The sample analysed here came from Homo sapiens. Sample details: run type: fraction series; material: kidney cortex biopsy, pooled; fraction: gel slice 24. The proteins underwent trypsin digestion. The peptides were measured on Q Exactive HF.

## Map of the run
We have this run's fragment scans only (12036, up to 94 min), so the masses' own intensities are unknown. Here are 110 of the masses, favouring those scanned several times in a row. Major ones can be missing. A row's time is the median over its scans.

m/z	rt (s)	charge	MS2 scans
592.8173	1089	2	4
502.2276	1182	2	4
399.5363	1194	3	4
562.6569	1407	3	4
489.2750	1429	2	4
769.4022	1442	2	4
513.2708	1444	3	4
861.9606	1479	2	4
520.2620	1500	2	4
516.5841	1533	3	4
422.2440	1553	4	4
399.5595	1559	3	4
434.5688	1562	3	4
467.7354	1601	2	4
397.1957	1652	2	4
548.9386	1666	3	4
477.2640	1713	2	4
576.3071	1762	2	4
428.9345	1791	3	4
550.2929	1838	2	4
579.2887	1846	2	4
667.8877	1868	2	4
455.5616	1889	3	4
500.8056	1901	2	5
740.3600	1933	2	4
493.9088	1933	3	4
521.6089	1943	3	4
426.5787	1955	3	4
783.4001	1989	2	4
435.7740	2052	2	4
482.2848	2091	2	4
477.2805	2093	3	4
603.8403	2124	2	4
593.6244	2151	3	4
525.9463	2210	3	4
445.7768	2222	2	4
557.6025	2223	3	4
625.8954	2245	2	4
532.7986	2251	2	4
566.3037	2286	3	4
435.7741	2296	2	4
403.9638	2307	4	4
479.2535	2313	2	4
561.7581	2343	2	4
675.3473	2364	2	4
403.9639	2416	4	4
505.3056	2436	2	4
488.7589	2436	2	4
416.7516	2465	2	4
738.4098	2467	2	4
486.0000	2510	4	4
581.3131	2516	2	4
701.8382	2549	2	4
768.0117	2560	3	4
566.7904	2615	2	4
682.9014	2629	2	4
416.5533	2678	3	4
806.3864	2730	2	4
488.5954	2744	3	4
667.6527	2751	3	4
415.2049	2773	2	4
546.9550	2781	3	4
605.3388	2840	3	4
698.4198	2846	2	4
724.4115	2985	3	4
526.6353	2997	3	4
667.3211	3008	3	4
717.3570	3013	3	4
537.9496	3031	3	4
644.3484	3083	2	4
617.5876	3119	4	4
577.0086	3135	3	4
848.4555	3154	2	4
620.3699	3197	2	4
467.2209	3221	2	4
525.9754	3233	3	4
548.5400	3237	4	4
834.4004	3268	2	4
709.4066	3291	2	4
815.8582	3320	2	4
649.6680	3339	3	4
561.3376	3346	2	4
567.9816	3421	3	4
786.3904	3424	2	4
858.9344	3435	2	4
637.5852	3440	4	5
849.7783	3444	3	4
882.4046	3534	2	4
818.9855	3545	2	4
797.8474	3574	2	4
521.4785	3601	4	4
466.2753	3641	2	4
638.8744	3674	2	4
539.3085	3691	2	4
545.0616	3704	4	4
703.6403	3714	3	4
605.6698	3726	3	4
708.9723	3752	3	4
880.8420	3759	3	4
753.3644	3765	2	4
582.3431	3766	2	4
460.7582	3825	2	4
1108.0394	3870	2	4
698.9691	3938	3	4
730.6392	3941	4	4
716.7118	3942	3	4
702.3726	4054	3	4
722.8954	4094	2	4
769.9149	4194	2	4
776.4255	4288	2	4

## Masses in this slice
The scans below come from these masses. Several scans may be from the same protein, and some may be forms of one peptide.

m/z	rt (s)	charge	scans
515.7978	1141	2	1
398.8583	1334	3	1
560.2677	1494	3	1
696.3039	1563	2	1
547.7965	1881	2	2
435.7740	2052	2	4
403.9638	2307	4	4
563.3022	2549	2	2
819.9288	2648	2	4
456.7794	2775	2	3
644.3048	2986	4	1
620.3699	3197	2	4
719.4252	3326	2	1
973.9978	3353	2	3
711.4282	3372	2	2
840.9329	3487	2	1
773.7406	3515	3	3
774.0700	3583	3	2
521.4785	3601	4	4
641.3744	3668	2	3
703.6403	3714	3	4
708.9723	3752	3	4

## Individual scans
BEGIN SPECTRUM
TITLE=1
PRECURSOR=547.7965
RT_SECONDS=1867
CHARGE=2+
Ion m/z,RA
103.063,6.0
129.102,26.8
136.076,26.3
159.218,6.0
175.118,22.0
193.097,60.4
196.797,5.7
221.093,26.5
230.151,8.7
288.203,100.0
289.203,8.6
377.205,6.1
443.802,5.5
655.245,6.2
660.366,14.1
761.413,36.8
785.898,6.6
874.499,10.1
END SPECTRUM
Candidate sequences:
- GYLTKEDLR, 0.99
Ions assigned:
ion	m/z
y1 +R	175.12
y2 +L	288.20
y5 +KED	660.37
y6 +T	761.41
y7 +L	874.50
b2 +GY	221.09
a2	193.10
int. TK	230.15
imm(Y)	136.08

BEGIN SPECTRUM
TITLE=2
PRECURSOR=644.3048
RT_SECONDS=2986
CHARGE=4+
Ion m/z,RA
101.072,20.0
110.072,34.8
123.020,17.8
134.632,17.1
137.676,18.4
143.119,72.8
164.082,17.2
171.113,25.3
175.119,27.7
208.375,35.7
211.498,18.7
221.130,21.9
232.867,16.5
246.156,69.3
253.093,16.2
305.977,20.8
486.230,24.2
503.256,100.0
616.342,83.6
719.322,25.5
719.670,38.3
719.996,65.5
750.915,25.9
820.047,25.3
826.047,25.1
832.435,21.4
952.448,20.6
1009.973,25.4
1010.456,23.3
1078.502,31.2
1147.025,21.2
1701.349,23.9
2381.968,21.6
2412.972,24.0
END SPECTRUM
Candidate sequences:
- VATFHDC[+57.0215]EDAARELQSQIQEAR, 0.90
Ions assigned:
ion	m/z
y1 +R	175.12
y2 +A	246.16
y4 +QE	503.26
y5 +I	616.34
y16^2	952.45
y17^2 +D	1009.97
y18^2 +H	1078.50
y18^3	719.32
b2 +VA	171.11
y4-17	486.23
a2	143.12
int. HD	253.09
imm(Q)	101.07
imm(H)	110.07

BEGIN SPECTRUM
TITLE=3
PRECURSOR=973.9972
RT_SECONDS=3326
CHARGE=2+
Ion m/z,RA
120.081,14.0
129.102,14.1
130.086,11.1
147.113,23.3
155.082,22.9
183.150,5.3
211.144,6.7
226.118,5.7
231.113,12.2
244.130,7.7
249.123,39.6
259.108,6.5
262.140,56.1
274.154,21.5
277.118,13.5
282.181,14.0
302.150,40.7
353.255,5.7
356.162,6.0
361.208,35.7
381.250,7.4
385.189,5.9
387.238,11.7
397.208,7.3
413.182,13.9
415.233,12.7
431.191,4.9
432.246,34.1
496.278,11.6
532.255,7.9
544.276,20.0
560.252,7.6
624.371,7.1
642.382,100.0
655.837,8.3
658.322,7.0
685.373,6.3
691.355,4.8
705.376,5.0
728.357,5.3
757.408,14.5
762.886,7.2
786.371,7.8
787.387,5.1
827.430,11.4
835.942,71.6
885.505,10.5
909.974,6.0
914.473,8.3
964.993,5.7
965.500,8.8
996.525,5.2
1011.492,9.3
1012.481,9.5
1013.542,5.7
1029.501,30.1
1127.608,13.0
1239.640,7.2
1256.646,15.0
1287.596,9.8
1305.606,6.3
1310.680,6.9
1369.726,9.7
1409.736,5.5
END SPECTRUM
Candidate sequences:
- EFPGFLENQKDPLAVDK, 0.99
Ions assigned:
ion	m/z
y1 +K	147.11
y2 +D	262.14
y3 +V	361.21
y4 +A	432.25
y6 +PL	642.38
y7 +D	757.41
y8 +K	885.51
y10 +NQ	1127.61
y11 +E	1256.65
y12 +L	1369.73
y12^2	685.37
y15^2 +PGF	835.94
b2 +EF	277.12
b4 +PG	431.19
b11	1305.61
y1-18	129.10
y1-17	130.09
y2-18	244.13
y6-18	624.37
y15-17^2	827.43
b2-18	259.11
b3-18	356.16
b4-18	413.18
b5-18	560.25
b11-18	1287.60
a2	249.12
precursor-18^2	964.99
int. PG	155.08
int. PL-28	183.15
int. PL	211.14
int. PLA	282.18
int. FPG	302.15
int. PLAV	381.25
int. DPLA	397.21
int. PGFL	415.23
int. PLAVD	496.28
int. PGFLE	544.28
int. PGFLEN	658.32
imm(F)	120.08
precursor-18^2+i	965.50

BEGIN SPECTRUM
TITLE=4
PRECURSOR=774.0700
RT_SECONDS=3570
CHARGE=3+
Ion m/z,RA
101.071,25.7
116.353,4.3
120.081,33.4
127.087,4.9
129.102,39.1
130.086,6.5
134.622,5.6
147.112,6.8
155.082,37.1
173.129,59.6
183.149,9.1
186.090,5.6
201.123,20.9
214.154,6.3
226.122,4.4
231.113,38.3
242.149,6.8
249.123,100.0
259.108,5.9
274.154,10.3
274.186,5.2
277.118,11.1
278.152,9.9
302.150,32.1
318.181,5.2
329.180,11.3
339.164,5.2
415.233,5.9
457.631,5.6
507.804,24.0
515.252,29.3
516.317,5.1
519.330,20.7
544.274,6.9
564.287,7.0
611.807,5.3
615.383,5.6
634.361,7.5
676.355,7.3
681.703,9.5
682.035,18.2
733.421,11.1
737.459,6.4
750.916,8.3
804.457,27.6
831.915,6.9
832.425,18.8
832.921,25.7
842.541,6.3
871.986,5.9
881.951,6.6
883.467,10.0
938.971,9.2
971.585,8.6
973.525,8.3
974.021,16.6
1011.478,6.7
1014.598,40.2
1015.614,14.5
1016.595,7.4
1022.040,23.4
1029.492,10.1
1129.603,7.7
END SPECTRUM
Against scan 3, the neutral mass is about 373.21 Da heavier. Recurring here: that scan's b2 and y1. Moved by the same mass, divided by the ion's charge: scan 3's y12^2 to 871.99 (y15^2 here).
Candidate sequences:
- EFPGFLEN[+0.9840]QKDPLAVDKIMK, 0.55
- EFPGFLENQKDPLAVDKIMK selected as M+1, 0.25
- EFPGFLENQ[+0.9840]KDPLAVDKIMK, 0.15
Ions assigned (top candidate):
ion	m/z
y1 +K	147.11
y2 +M	278.15
y4 +KI	519.33
y5 +D	634.36
y6 +V	733.42
y7 +A	804.46
y9 +PL	1014.60
y9^2	507.80
y13^2	750.92
y15^2 +LE	871.99
y17^2 +GF	974.02
b2 +EF	277.12
b18^2	1022.04
y1-18	129.10
y1-17	130.09
b2-18	259.11
a2	249.12
int. FPG	302.15
int. GFL	318.18
int. PGFL	415.23
int. PGFLE	544.27
imm(Q)	101.07
imm(F)	120.08

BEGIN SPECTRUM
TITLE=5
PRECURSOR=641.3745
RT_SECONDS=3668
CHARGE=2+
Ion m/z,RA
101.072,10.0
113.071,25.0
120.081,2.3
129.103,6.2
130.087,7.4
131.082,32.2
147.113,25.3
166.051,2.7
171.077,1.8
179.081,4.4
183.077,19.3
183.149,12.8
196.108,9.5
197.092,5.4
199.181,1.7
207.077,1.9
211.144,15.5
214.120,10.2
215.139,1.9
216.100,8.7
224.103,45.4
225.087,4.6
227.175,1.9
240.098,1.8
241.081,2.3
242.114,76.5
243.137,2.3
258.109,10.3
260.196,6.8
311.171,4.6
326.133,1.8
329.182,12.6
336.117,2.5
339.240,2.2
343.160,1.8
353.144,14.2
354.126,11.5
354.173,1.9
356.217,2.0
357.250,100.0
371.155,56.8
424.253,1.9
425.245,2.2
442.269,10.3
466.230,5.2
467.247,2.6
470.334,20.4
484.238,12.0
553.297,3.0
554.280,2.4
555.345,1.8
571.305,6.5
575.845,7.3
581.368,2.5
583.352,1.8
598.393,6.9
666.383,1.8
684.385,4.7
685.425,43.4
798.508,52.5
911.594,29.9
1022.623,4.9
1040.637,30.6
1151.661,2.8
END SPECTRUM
Candidate sequences:
- [+42.0106]-AQEILSQLPIK, 0.70
Ions assigned:
ion	m/z
y1 +K	147.11
y2 +I	260.20
y3 +P	357.25
y4 +L	470.33
y5 +Q	598.39
y6 +S	685.43
y7 +L	798.51
y8 +I	911.59
y9 +E	1040.64
b2 +[+42.0106]-AQ	242.11
b3 +E	371.16
b4 +I	484.24
y1-18	129.10
y1-17	130.09
y3-18	339.24
y5-17	581.37
y9-18	1022.62
y10-17	1151.66
y10-18^2	575.85
b2-18	224.10
b2-17	225.09
b3-18	353.14
b3-17	354.13
b4-18	466.23
a2	214.12
a3	343.16
int. LP-28	183.15
int. IL-28	199.18
int. LP	211.14
int. SQ	216.10
int. IL	227.18
int. QE-18	240.10
int. QE	258.11
int. LSQ-18	311.17
int. LSQ	329.18
int. EIL	356.22
int. ILSQ	442.27
imm(Q)	101.07

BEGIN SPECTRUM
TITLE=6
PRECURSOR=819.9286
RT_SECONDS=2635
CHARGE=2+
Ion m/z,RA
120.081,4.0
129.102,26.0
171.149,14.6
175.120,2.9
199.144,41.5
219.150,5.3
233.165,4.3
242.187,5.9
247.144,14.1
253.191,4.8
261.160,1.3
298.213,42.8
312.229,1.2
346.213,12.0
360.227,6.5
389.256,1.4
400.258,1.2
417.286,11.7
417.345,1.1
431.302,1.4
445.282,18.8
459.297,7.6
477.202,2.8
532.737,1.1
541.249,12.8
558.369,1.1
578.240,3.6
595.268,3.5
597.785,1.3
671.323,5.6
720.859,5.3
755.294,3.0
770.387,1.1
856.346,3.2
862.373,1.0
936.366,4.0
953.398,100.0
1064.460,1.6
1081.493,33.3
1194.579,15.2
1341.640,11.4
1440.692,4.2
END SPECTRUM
Candidate sequences:
- VVVFIKPTC[+57.0215]PYC[+57.0215]R, 0.99
Ions assigned:
ion	m/z
y1 +R	175.12
y4 +PYC[+57.0215]	595.27
y5 +C[+57.0215]	755.29
y6 +T	856.35
y7 +P	953.40
y7^2	477.20
y8 +K	1081.49
y8^2	541.25
y9 +I	1194.58
y9^2	597.79
y10 +F	1341.64
y10^2	671.32
y11^2 +V	720.86
y12^2 +V	770.39
b2 +VV	199.14
b3 +V	298.21
b4 +F	445.28
b5 +I	558.37
y4-17	578.24
y7-17	936.37
y8-17	1064.46
y8-17^2	532.74
a2	171.15
a4	417.29
int. VF-28	219.15
int. FI-28	233.17
int. IK	242.19
int. VF	247.14
int. FI	261.16
int. VVF	346.21
int. VFI	360.23
int. FIK	389.26
int. VVFI	459.30
imm(F)	120.08

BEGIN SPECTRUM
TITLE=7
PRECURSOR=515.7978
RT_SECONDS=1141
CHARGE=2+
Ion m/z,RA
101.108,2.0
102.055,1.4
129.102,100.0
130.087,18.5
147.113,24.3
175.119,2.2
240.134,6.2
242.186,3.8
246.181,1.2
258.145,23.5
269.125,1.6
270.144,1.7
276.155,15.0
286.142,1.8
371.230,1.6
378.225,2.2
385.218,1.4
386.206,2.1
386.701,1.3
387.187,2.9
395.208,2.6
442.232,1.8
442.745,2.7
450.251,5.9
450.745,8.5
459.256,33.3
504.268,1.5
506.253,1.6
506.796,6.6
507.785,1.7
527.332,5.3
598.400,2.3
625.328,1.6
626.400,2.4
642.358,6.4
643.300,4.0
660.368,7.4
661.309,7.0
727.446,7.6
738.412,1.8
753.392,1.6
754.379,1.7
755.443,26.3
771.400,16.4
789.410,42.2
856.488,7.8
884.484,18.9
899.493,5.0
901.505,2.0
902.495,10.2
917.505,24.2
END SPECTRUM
Candidate sequences:
- IKERVEEK, 0.99
Ions assigned:
ion	m/z
y1 +K	147.11
y2 +E	276.16
y4 +VE	504.27
y5 +R	660.37
y6 +E	789.41
y6^2	395.21
y7 +K	917.51
y7^2	459.26
b2 +IK	242.19
b3 +E	371.23
b4 +R	527.33
b5 +V	626.40
b6 +E	755.44
b6^2	378.23
b7 +E	884.48
b7^2	442.75
y1-18	129.10
y1-17	130.09
y2-18	258.15
y3-18	387.19
y5-18	642.36
y6-18	771.40
y6-18^2	386.21
y7-18	899.49
y7-18^2	450.25
y7-17^2	450.75
b6-17	738.41
a5	598.40
a6	727.45
a7	856.49
precursor-18^2	506.80
int. ERV	385.22
imm(K)	101.11
imm(E)	102.06

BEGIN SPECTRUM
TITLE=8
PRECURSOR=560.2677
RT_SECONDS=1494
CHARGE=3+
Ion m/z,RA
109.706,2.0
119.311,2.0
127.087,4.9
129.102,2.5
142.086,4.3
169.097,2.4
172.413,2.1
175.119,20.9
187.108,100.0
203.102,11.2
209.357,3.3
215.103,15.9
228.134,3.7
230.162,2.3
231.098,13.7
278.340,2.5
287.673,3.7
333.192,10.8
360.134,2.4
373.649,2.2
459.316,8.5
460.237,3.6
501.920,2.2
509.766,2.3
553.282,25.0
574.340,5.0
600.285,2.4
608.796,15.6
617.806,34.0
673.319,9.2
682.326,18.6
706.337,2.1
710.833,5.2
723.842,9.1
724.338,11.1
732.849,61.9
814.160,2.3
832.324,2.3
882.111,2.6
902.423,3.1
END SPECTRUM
Candidate sequences:
- DVTEESVTEDDKRR, 0.99
Ions assigned:
ion	m/z
y1 +R	175.12
y3 +KR	459.32
y3^2	230.16
y4 +D	574.34
y4^2	287.67
y7^2 +TED	460.24
y8^2 +V	509.77
y9^2 +S	553.28
y10^2 +E	617.81
y11^2 +E	682.33
y12^2 +T	732.85
b2 +DV	215.10
y7-17	902.42
y10-18^2	608.80
y11-18^2	673.32
y12-18^2	723.84
y12-17^2	724.34
a2	187.11
int. TE-28	203.10
int. TE	231.10

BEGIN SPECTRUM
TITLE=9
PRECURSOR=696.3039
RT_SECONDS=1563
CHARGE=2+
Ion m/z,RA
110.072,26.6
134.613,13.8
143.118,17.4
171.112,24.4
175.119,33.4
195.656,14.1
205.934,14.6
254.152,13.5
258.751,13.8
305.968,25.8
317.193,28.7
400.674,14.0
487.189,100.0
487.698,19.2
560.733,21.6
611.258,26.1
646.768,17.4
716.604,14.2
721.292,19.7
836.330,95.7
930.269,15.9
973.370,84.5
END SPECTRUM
Candidate sequences:
- VATFHDC[+57.0215]EDAAR, 0.99
Ions assigned:
ion	m/z
y1 +R	175.12
y3 +AA	317.19
y6 +C[+57.0215]ED	721.29
y7 +D	836.33
y8 +H	973.37
y8^2	487.19
y9^2 +F	560.73
y10^2 +T	611.26
y11^2 +A	646.77
b2 +VA	171.11
b3-18	254.15
a2	143.12
imm(H)	110.07

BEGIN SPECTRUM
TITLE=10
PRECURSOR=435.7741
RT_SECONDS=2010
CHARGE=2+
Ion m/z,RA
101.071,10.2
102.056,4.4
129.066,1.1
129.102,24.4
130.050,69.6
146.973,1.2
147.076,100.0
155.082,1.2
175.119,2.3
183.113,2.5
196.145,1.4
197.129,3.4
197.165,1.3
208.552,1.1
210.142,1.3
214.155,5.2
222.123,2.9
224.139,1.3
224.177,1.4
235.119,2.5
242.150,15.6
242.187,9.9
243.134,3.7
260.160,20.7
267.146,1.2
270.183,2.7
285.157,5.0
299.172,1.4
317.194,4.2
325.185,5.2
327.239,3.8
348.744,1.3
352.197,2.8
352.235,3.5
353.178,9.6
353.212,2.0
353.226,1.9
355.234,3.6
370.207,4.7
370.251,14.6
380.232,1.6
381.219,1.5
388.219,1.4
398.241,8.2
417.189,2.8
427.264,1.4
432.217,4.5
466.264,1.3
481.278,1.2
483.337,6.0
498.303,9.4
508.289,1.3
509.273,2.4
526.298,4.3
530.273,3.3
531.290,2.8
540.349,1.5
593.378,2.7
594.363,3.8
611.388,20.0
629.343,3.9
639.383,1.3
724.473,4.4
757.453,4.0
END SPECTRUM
Candidate sequences:
- LKQIGALQ, 0.99
Ions assigned:
ion	m/z
y1 +Q	147.08
y2 +L	260.16
y4 +GA	388.22
y7 +KQI	757.45
b2 +LK	242.19
b5 +QIG	540.35
b6 +A	611.39
b7 +L	724.47
y1-18	129.07
y1-17	130.05
y2-18	242.15
y2-17	243.13
y4-18	370.21
b2-18	224.18
b3-18	352.24
b6-18	593.38
b6-17	594.36
precursor-17^2	427.26
int. QIG	299.17
int. IGAL	355.23
imm(Q)	101.07

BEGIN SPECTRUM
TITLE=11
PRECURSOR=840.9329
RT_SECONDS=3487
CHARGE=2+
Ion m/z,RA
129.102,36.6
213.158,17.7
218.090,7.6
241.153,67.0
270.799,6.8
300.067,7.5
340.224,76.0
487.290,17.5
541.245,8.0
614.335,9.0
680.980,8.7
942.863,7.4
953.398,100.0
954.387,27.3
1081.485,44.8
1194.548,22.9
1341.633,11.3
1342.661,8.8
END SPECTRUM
Candidate sequences:
- [+42.0106]-VVVFIKPTC[+57.0215]PYC[+57.0215]R, 0.40
Ions assigned:
ion	m/z
y7	953.40
y8 +K	1081.49
y8^2	541.25
y10 +FI	1341.63
b2 +[+42.0106]-VV	241.15
b3 +V	340.22
b4 +F	487.29
a2	213.16

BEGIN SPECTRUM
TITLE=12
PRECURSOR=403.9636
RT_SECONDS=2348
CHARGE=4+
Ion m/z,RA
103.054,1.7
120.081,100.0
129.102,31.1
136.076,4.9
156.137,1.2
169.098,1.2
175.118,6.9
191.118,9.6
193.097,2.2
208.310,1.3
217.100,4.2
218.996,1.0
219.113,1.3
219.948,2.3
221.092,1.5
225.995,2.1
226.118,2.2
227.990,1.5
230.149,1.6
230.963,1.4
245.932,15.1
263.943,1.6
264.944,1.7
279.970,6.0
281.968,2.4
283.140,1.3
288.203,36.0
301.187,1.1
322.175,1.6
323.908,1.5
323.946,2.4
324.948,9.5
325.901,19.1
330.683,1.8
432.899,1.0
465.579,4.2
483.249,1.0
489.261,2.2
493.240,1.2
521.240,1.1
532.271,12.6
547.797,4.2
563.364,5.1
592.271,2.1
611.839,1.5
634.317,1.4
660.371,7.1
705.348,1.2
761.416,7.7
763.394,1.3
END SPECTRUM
Relative to scan 1, the neutral mass is about 518.25 Da heavier. Shared peaks include that scan's y1, y2, y5 and y6.
Candidate sequences:
- FAGDKGYLTKEDLR, 0.99
Ions assigned:
ion	m/z
y1 +R	175.12
y2 +L	288.20
y4 +ED	532.27
y5 +K	660.37
y5^2	330.68
y6 +T	761.42
y9^2 +GYL	547.80
y10^2 +K	611.84
y12^3 +GD	465.58
y13^3 +A	489.26
b2 +FA	219.11
y5-17^2	322.18
a2	191.12
int. GY-28	193.10
int. GY	221.09
int. TK	230.15
imm(F)	120.08
imm(Y)	136.08

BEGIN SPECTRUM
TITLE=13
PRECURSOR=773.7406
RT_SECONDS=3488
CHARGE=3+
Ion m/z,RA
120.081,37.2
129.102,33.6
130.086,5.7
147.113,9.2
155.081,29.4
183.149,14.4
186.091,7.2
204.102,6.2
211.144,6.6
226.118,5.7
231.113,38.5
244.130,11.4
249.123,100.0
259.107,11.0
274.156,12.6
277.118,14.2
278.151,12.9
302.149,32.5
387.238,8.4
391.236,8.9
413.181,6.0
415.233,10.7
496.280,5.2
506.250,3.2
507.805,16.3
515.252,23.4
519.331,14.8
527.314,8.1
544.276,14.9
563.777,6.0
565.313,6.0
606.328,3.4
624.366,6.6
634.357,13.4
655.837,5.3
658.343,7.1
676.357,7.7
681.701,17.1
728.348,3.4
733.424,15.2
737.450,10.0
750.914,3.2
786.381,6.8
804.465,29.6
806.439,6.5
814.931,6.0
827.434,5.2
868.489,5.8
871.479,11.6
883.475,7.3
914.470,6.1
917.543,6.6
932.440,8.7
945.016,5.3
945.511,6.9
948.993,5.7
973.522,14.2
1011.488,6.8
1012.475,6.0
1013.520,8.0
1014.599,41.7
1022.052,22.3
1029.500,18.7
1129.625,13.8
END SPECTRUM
Compared with scan 3, the neutral mass is about 372.22 Da heavier. Shared peaks include that scan's b2 and y1. Moved by the same mass: scan 3's y2 to 634.36 (y5 here), y3 to 733.42 (y6 here), y4 to 804.47 (y7 here), y6 to 1014.60 (y9 here), y7 to 1129.63 (y10 here).
Candidate sequences:
- EFPGFLENQKDPLAVDKIMK, 0.99
Ions assigned:
ion	m/z
y1 +K	147.11
y2 +M	278.15
y3 +I	391.24
y4 +K	519.33
y5 +D	634.36
y6 +V	733.42
y7 +A	804.47
y8 +L	917.54
y9 +P	1014.60
y9^2	507.81
y10 +D	1129.63
y10^2	565.31
y14^2	814.93
y15^2 +L	871.48
y16^2 +F	945.02
y17^2 +G	973.52
y18^2 +P	1022.05
y18^3	681.70
b2 +EF	277.12
y1-18	129.10
y1-17	130.09
y18-17^2	1013.52
b2-18	259.11
b4-18	413.18
a2	249.12
int. PG	155.08
int. PL-28	183.15
int. PL	211.14
int. KD	244.13
int. FPG	302.15
int. PGFL	415.23
int. PGFLE	544.28
int. PLAVDK	624.37
imm(F)	120.08
y16^2+i	945.51

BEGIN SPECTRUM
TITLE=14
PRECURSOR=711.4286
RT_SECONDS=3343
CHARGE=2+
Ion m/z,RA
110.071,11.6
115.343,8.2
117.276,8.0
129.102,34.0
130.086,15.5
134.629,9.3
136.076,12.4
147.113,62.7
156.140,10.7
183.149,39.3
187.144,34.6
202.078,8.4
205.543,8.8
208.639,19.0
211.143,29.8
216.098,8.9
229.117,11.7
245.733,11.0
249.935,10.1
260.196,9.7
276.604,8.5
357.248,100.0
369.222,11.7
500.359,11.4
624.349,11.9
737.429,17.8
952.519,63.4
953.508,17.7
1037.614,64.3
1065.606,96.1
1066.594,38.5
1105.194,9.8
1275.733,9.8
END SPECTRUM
Candidate sequences:
- [+26.0157]-RAQEILSQLPIK, 0.55
Ions assigned:
ion	m/z
y1 +K	147.11
y2 +I	260.20
y3 +P	357.25
b5	624.35
b6 +L	737.43
b6^2	369.22
b8 +SQ	952.52
b9 +L	1065.61
b11 +PI	1275.73
y1-18	129.10
y1-17	130.09
a9	1037.61
int. LP-28	183.15
int. LP	211.14
int. SQ	216.10

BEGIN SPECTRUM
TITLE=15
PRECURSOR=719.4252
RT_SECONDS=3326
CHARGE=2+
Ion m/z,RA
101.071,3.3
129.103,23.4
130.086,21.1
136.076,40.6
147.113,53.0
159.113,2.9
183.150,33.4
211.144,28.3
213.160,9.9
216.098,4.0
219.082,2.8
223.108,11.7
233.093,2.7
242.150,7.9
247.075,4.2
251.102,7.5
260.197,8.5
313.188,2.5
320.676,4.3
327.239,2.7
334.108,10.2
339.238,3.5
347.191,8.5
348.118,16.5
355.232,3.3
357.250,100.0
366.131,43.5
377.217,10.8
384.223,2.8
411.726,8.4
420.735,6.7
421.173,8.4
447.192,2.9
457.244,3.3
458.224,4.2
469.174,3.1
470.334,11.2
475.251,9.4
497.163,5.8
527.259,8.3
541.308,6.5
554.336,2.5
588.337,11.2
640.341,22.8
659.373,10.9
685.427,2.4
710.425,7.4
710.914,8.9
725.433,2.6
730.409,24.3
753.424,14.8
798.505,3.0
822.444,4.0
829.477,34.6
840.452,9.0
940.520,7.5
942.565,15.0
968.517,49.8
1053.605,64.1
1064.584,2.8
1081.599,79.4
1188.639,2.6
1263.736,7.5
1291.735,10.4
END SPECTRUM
Candidate sequences: none found

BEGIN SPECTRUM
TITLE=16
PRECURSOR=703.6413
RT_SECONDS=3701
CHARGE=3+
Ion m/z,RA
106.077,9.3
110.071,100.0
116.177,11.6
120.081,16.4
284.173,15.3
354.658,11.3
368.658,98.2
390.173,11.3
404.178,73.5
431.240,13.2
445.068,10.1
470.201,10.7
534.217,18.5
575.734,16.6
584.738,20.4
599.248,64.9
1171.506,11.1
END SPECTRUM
Candidate sequences:
- [+26.0157]-PSQMEHAMETMMFTFHK, 0.85
Ions assigned:
ion	m/z
y2 +HK	284.17
y3 +F	431.24
y9	1171.51
b4	470.20
b5 +E	599.25
b6^2 +H	368.66
b7^2 +A	404.18
b9^2 +ME	534.22
b10^2 +T	584.74
b10-18^2	575.73
imm(H)	110.07
imm(F)	120.08

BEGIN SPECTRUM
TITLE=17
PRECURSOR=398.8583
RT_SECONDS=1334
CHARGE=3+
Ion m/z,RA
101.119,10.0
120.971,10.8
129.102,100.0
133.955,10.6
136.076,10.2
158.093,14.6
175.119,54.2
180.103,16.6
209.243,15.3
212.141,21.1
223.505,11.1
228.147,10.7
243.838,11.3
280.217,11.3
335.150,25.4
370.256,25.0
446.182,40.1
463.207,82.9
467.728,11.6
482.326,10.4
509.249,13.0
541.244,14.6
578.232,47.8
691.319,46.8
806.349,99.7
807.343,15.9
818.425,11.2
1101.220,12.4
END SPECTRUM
Candidate sequences:
- IM[+15.9949]KDLDQC[+57.0215]R, 0.99
Ions assigned:
ion	m/z
y1 +R	175.12
y2 +C[+57.0215]	335.15
y3 +Q	463.21
y4 +D	578.23
y5 +L	691.32
y6 +D	806.35
y7^2 +K	467.73
y8^2 +M[+15.9949]	541.24
y1-17	158.09
y3-17	446.18

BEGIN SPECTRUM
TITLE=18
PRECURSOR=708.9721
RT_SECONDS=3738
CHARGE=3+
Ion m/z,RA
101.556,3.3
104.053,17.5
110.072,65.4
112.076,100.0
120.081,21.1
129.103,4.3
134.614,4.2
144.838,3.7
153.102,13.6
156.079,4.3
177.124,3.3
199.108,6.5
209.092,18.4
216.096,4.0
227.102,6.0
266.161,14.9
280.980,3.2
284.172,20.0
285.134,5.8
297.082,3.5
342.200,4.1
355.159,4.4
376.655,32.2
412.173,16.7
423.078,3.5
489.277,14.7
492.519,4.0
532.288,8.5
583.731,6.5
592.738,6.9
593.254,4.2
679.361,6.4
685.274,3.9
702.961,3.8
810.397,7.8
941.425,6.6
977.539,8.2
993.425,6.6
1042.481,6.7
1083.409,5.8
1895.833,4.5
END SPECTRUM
Against scan 16, this peptide measures about 15.99 Da heavier. The peaks in common include scan 16's y2. Shifted by that mass, divided by the ion's charge: scan 16's b6^2 to 376.66, b7^2 to 412.17, b10^2 to 592.74.
Candidate sequences:
- [+42.0106]-PSQMEHAMETMMFTFHK, 0.99
Ions assigned:
ion	m/z
y2 +HK	284.17
y4 +TF	532.29
y5 +F	679.36
y6 +M	810.40
y7 +M	941.43
y8 +T	1042.48
y16^2	993.43
b2 +[+42.0106]-PS	227.10
b3 +Q	355.16
b6^2 +MEH	376.66
b7^2 +A	412.17
b9 +ME	1083.41
b10^2 +T	592.74
y1-18	129.10
y2-18	266.16
b2-18	209.09
b10-18^2	583.73
a1	112.08
a2	199.11
precursor-18^3	702.96
int. SQ	216.10
int. FH	285.13
imm(M)	104.05
imm(H)	110.07
imm(F)	120.08

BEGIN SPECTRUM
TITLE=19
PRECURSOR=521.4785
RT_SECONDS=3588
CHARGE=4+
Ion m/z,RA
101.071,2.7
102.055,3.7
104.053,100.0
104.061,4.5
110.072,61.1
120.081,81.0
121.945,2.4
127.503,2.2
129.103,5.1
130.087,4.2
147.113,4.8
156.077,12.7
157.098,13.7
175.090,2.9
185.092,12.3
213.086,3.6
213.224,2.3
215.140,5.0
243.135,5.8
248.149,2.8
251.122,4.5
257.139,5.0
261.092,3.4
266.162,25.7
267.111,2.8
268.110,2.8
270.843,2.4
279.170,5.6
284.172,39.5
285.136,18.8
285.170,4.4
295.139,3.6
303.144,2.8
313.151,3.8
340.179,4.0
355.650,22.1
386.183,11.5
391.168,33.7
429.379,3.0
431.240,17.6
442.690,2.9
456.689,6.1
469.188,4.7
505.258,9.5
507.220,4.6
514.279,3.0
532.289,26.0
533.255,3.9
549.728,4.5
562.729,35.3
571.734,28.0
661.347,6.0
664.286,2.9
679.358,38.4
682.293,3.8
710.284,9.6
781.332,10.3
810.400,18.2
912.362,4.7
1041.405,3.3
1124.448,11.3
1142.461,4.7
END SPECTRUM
Compared with scan 16, the neutral mass is about 26.02 Da lighter. Recurring here: scan 16's y2 and y3. Shifted by that mass, divided by the ion's charge: scan 16's b6^2 to 355.65, b7^2 to 391.17, b10^2 to 571.73.
Candidate sequences:
- PSQMEHAMETMMFTFHK, 0.99
Ions assigned:
ion	m/z
y1 +K	147.11
y2 +H	284.17
y3 +F	431.24
y4 +T	532.29
y5 +F	679.36
y5^2	340.18
y6 +M	810.40
b2 +PS	185.09
b3 +Q	313.15
b6 +MEH	710.28
b6^2	355.65
b7 +A	781.33
b7^2	391.17
b8 +M	912.36
b8^2	456.69
b9 +E	1041.41
b10 +T	1142.46
b10^2	571.73
y1-18	129.10
y1-17	130.09
y2-18	266.16
y4-18	514.28
y5-18	661.35
b3-18	295.14
b10-18	1124.45
b10-18^2	562.73
a2	157.10
int. FH-28	257.14
int. ME	261.09
int. EH	267.11
int. FH	285.14
int. TFH	386.18
int. MEHA	469.19
imm(Q)	101.07
imm(E)	102.06
imm(M)	104.05
imm(H)	110.07
imm(F)	120.08

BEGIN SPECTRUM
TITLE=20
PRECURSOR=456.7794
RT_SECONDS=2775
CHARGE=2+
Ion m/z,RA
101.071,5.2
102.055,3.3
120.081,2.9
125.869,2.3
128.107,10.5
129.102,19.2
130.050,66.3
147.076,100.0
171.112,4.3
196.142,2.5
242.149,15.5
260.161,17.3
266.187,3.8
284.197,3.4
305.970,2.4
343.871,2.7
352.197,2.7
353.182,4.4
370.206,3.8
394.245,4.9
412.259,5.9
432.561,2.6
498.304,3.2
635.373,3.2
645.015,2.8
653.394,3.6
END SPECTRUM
Compared with scan 10, the neutral mass is about 42.01 Da heavier. The peaks in common include that scan's y1 and y2. Moved by the same mass: scan 10's b2 to 284.20, b6 to 653.39.
Candidate sequences:
- [+42.0106]-LKQIGALQ, 0.85
Ions assigned:
ion	m/z
y1 +Q	147.08
y2 +L	260.16
b2 +[+42.0106]-LK	284.20
b3 +Q	412.26
b6 +IGA	653.39
y1-17	130.05
y2-18	242.15
y4-18	370.21
b2-18	266.19
b3-18	394.25
a1	128.11
int. IG	171.11
imm(Q)	101.07

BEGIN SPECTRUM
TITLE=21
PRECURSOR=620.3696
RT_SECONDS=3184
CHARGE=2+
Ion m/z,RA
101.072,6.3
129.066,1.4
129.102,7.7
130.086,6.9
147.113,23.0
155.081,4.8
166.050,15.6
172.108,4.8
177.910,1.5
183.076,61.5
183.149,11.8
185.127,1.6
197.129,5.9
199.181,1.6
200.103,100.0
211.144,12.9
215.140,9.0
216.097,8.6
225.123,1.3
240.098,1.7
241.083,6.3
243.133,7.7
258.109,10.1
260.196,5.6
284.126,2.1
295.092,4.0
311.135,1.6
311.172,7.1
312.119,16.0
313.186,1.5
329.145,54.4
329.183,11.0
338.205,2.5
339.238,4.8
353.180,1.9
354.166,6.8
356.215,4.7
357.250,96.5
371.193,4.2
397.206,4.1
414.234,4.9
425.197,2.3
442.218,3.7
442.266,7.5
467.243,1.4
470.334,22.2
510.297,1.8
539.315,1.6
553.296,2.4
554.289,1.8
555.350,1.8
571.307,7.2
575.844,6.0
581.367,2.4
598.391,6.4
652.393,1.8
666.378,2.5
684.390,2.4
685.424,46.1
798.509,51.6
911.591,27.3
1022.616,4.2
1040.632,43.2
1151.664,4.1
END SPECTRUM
Candidate sequences:
- AQEILSQLPIK, 0.99
Ions assigned:
ion	m/z
y1 +K	147.11
y2 +I	260.20
y3 +P	357.25
y4 +L	470.33
y5 +Q	598.39
y6 +S	685.42
y7 +L	798.51
y8 +I	911.59
y9 +E	1040.63
b2 +AQ	200.10
b3 +E	329.15
y1-18	129.10
y1-17	130.09
y3-18	339.24
y5-17	581.37
y9-18	1022.62
y10-17	1151.66
y10-18^2	575.84
b2-17	183.08
b3-18	311.14
b3-17	312.12
a2	172.11
int. LP-28	183.15
int. LP	211.14
int. EI-28	215.14
int. SQ	216.10
int. EI-18	225.12
int. QE-18	240.10
int. EI	243.13
int. QE	258.11
int. LSQ-18	311.17
int. LSQ	329.18
int. EIL-18	338.21
int. QEI-18	353.18
int. EIL	356.22
int. QEI	371.19
int. ILSQ	442.27
imm(Q)	101.07

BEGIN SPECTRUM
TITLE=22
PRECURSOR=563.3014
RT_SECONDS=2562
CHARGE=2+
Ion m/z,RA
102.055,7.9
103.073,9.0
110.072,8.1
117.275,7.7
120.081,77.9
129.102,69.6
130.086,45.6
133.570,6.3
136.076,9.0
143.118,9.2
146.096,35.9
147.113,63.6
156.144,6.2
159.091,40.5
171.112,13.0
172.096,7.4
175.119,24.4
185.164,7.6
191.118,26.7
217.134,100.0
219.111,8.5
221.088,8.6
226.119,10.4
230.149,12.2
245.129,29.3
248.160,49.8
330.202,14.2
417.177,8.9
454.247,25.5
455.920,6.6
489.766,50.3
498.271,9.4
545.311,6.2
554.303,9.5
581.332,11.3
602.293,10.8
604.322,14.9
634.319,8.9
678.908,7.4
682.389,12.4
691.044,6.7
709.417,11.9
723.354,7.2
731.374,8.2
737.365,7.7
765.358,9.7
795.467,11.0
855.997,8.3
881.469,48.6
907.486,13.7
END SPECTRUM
Candidate sequences: no confident match

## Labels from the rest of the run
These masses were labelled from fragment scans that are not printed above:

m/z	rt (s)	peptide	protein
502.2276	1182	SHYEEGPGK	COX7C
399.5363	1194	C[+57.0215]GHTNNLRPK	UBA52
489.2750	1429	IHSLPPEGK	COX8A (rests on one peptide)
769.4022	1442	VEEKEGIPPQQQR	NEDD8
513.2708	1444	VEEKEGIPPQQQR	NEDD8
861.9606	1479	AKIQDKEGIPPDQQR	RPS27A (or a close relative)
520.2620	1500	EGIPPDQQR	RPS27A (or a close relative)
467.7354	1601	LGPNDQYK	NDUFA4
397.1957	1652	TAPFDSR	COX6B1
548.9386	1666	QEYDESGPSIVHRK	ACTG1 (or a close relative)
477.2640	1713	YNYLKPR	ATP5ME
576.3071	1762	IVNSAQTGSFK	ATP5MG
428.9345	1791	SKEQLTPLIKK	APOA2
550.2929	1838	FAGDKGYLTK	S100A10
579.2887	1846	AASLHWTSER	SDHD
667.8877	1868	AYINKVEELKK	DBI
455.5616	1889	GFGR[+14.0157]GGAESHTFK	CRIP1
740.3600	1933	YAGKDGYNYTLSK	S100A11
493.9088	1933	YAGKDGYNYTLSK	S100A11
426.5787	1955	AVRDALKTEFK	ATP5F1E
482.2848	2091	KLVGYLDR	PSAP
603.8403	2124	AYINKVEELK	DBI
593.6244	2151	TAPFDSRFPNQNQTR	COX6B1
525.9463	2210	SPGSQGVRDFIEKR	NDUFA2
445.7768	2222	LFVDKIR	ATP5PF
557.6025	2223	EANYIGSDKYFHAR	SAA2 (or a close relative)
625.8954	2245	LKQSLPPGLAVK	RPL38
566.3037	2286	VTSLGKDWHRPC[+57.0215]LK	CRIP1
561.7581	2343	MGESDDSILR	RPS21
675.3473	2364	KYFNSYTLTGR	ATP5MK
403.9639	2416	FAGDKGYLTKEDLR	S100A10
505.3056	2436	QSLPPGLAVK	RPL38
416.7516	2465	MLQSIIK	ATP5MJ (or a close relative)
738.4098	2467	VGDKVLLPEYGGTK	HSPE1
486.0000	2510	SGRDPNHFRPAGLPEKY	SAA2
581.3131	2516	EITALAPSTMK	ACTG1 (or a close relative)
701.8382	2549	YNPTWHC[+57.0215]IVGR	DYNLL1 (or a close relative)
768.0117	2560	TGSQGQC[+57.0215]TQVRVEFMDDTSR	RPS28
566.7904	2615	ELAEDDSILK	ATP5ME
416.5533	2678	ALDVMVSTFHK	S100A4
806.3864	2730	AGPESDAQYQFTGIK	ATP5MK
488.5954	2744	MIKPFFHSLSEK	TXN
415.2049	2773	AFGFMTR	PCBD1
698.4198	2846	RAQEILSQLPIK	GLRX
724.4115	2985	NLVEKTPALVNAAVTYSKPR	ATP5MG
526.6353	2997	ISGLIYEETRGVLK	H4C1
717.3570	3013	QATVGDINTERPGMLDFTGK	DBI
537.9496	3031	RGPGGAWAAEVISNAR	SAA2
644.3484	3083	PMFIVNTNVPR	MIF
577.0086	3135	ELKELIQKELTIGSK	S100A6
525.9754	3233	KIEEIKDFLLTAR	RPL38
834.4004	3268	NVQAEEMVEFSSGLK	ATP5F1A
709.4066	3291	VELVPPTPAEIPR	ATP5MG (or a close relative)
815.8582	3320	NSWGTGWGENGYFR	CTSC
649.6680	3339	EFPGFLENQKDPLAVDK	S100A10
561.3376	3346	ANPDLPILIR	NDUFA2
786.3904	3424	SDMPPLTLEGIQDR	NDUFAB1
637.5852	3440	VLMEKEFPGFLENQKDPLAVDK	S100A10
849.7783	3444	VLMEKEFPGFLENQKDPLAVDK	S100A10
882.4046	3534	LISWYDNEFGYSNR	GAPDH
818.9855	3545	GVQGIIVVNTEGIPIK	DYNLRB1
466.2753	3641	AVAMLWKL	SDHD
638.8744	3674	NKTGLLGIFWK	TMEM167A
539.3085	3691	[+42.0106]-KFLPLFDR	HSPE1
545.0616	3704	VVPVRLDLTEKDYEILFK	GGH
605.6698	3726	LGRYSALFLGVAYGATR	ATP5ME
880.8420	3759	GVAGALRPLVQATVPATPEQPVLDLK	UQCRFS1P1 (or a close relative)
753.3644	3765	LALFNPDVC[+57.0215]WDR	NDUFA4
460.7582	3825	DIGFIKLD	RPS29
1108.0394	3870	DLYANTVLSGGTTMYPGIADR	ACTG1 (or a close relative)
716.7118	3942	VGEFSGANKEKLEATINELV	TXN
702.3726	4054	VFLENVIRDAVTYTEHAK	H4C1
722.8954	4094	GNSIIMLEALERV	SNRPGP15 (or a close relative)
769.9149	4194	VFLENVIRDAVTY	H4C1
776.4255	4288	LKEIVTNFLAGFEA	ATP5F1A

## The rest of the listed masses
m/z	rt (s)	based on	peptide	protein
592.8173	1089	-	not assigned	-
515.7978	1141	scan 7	IKERVEEK	NEDD8
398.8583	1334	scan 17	IM[+15.9949]KDLDQC[+57.0215]R	S100A10
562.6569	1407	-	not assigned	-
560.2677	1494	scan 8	DVTEESVTEDDKRR	OCC1
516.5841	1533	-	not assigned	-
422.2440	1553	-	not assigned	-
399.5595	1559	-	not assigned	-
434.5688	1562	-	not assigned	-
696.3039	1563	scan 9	VATFHDC[+57.0215]EDAAR	DPM3
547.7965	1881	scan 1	GYLTKEDLR	S100A10
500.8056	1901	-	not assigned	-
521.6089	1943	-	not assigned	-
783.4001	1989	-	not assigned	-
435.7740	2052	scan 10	LKQIGALQ	GLRX
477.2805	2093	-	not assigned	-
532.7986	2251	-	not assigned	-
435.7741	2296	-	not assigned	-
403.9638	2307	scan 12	FAGDKGYLTKEDLR	S100A10
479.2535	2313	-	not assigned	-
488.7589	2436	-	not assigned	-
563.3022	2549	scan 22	not assigned	-
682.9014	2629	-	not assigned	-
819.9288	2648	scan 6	VVVFIKPTC[+57.0215]PYC[+57.0215]R	GLRX
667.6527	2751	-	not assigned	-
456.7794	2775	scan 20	[+42.0106]-LKQIGALQ	GLRX
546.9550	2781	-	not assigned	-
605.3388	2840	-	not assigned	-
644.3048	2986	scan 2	VATFHDC[+57.0215]EDAARELQSQIQEAR	DPM3
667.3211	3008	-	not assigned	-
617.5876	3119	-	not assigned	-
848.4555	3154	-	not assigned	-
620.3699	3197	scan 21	AQEILSQLPIK	GLRX
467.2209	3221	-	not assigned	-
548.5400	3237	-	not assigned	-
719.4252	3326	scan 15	not assigned	-
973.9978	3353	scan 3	EFPGFLENQKDPLAVDK	S100A10
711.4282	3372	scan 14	[+26.0157]-RAQEILSQLPIK (uncertain)	GLRX, if the peptide is right
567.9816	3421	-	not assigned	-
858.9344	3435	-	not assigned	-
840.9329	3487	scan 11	[+42.0106]-VVVFIKPTC[+57.0215]PYC[+57.0215]R (only a guess)	GLRX, if the peptide is right
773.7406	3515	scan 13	EFPGFLENQKDPLAVDKIMK	S100A10
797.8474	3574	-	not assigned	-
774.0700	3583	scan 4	EFPGFLEN[+0.9840]QKDPLAVDKIMK (modification uncertain)	S100A10
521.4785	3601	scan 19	PSQMEHAMETMMFTFHK	S100A10
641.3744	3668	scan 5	[+42.0106]-AQEILSQLPIK (uncertain)	GLRX, if the peptide is right
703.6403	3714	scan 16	[+26.0157]-PSQMEHAMETMMFTFHK	S100A10
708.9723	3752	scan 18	[+42.0106]-PSQMEHAMETMMFTFHK	S100A10
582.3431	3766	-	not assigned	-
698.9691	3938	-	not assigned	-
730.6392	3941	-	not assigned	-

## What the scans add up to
- Scans 1, 3, 4, 12, 13, 16, 17, 18 and 19: 6 peptides of Protein S100-A10 (S100A10, P60903). These scans cover residues 2-32 and 38-63 of its 97 residues.
- Scans 2 and 9: 2 peptides of Dolichol-phosphate mannosyltransferase subunit 3 (DPM3, Q9P2X0). These scans cover residues 61-82 of its 92 residues.
- Scans 6, 10, 20 and 21: 3 peptides of Glutaredoxin-1 (GLRX, P35754). These scans cover residues 15-27, 29-39 and 99-106 of its 106 residues. Scans 5, 11 and 14 may belong here too.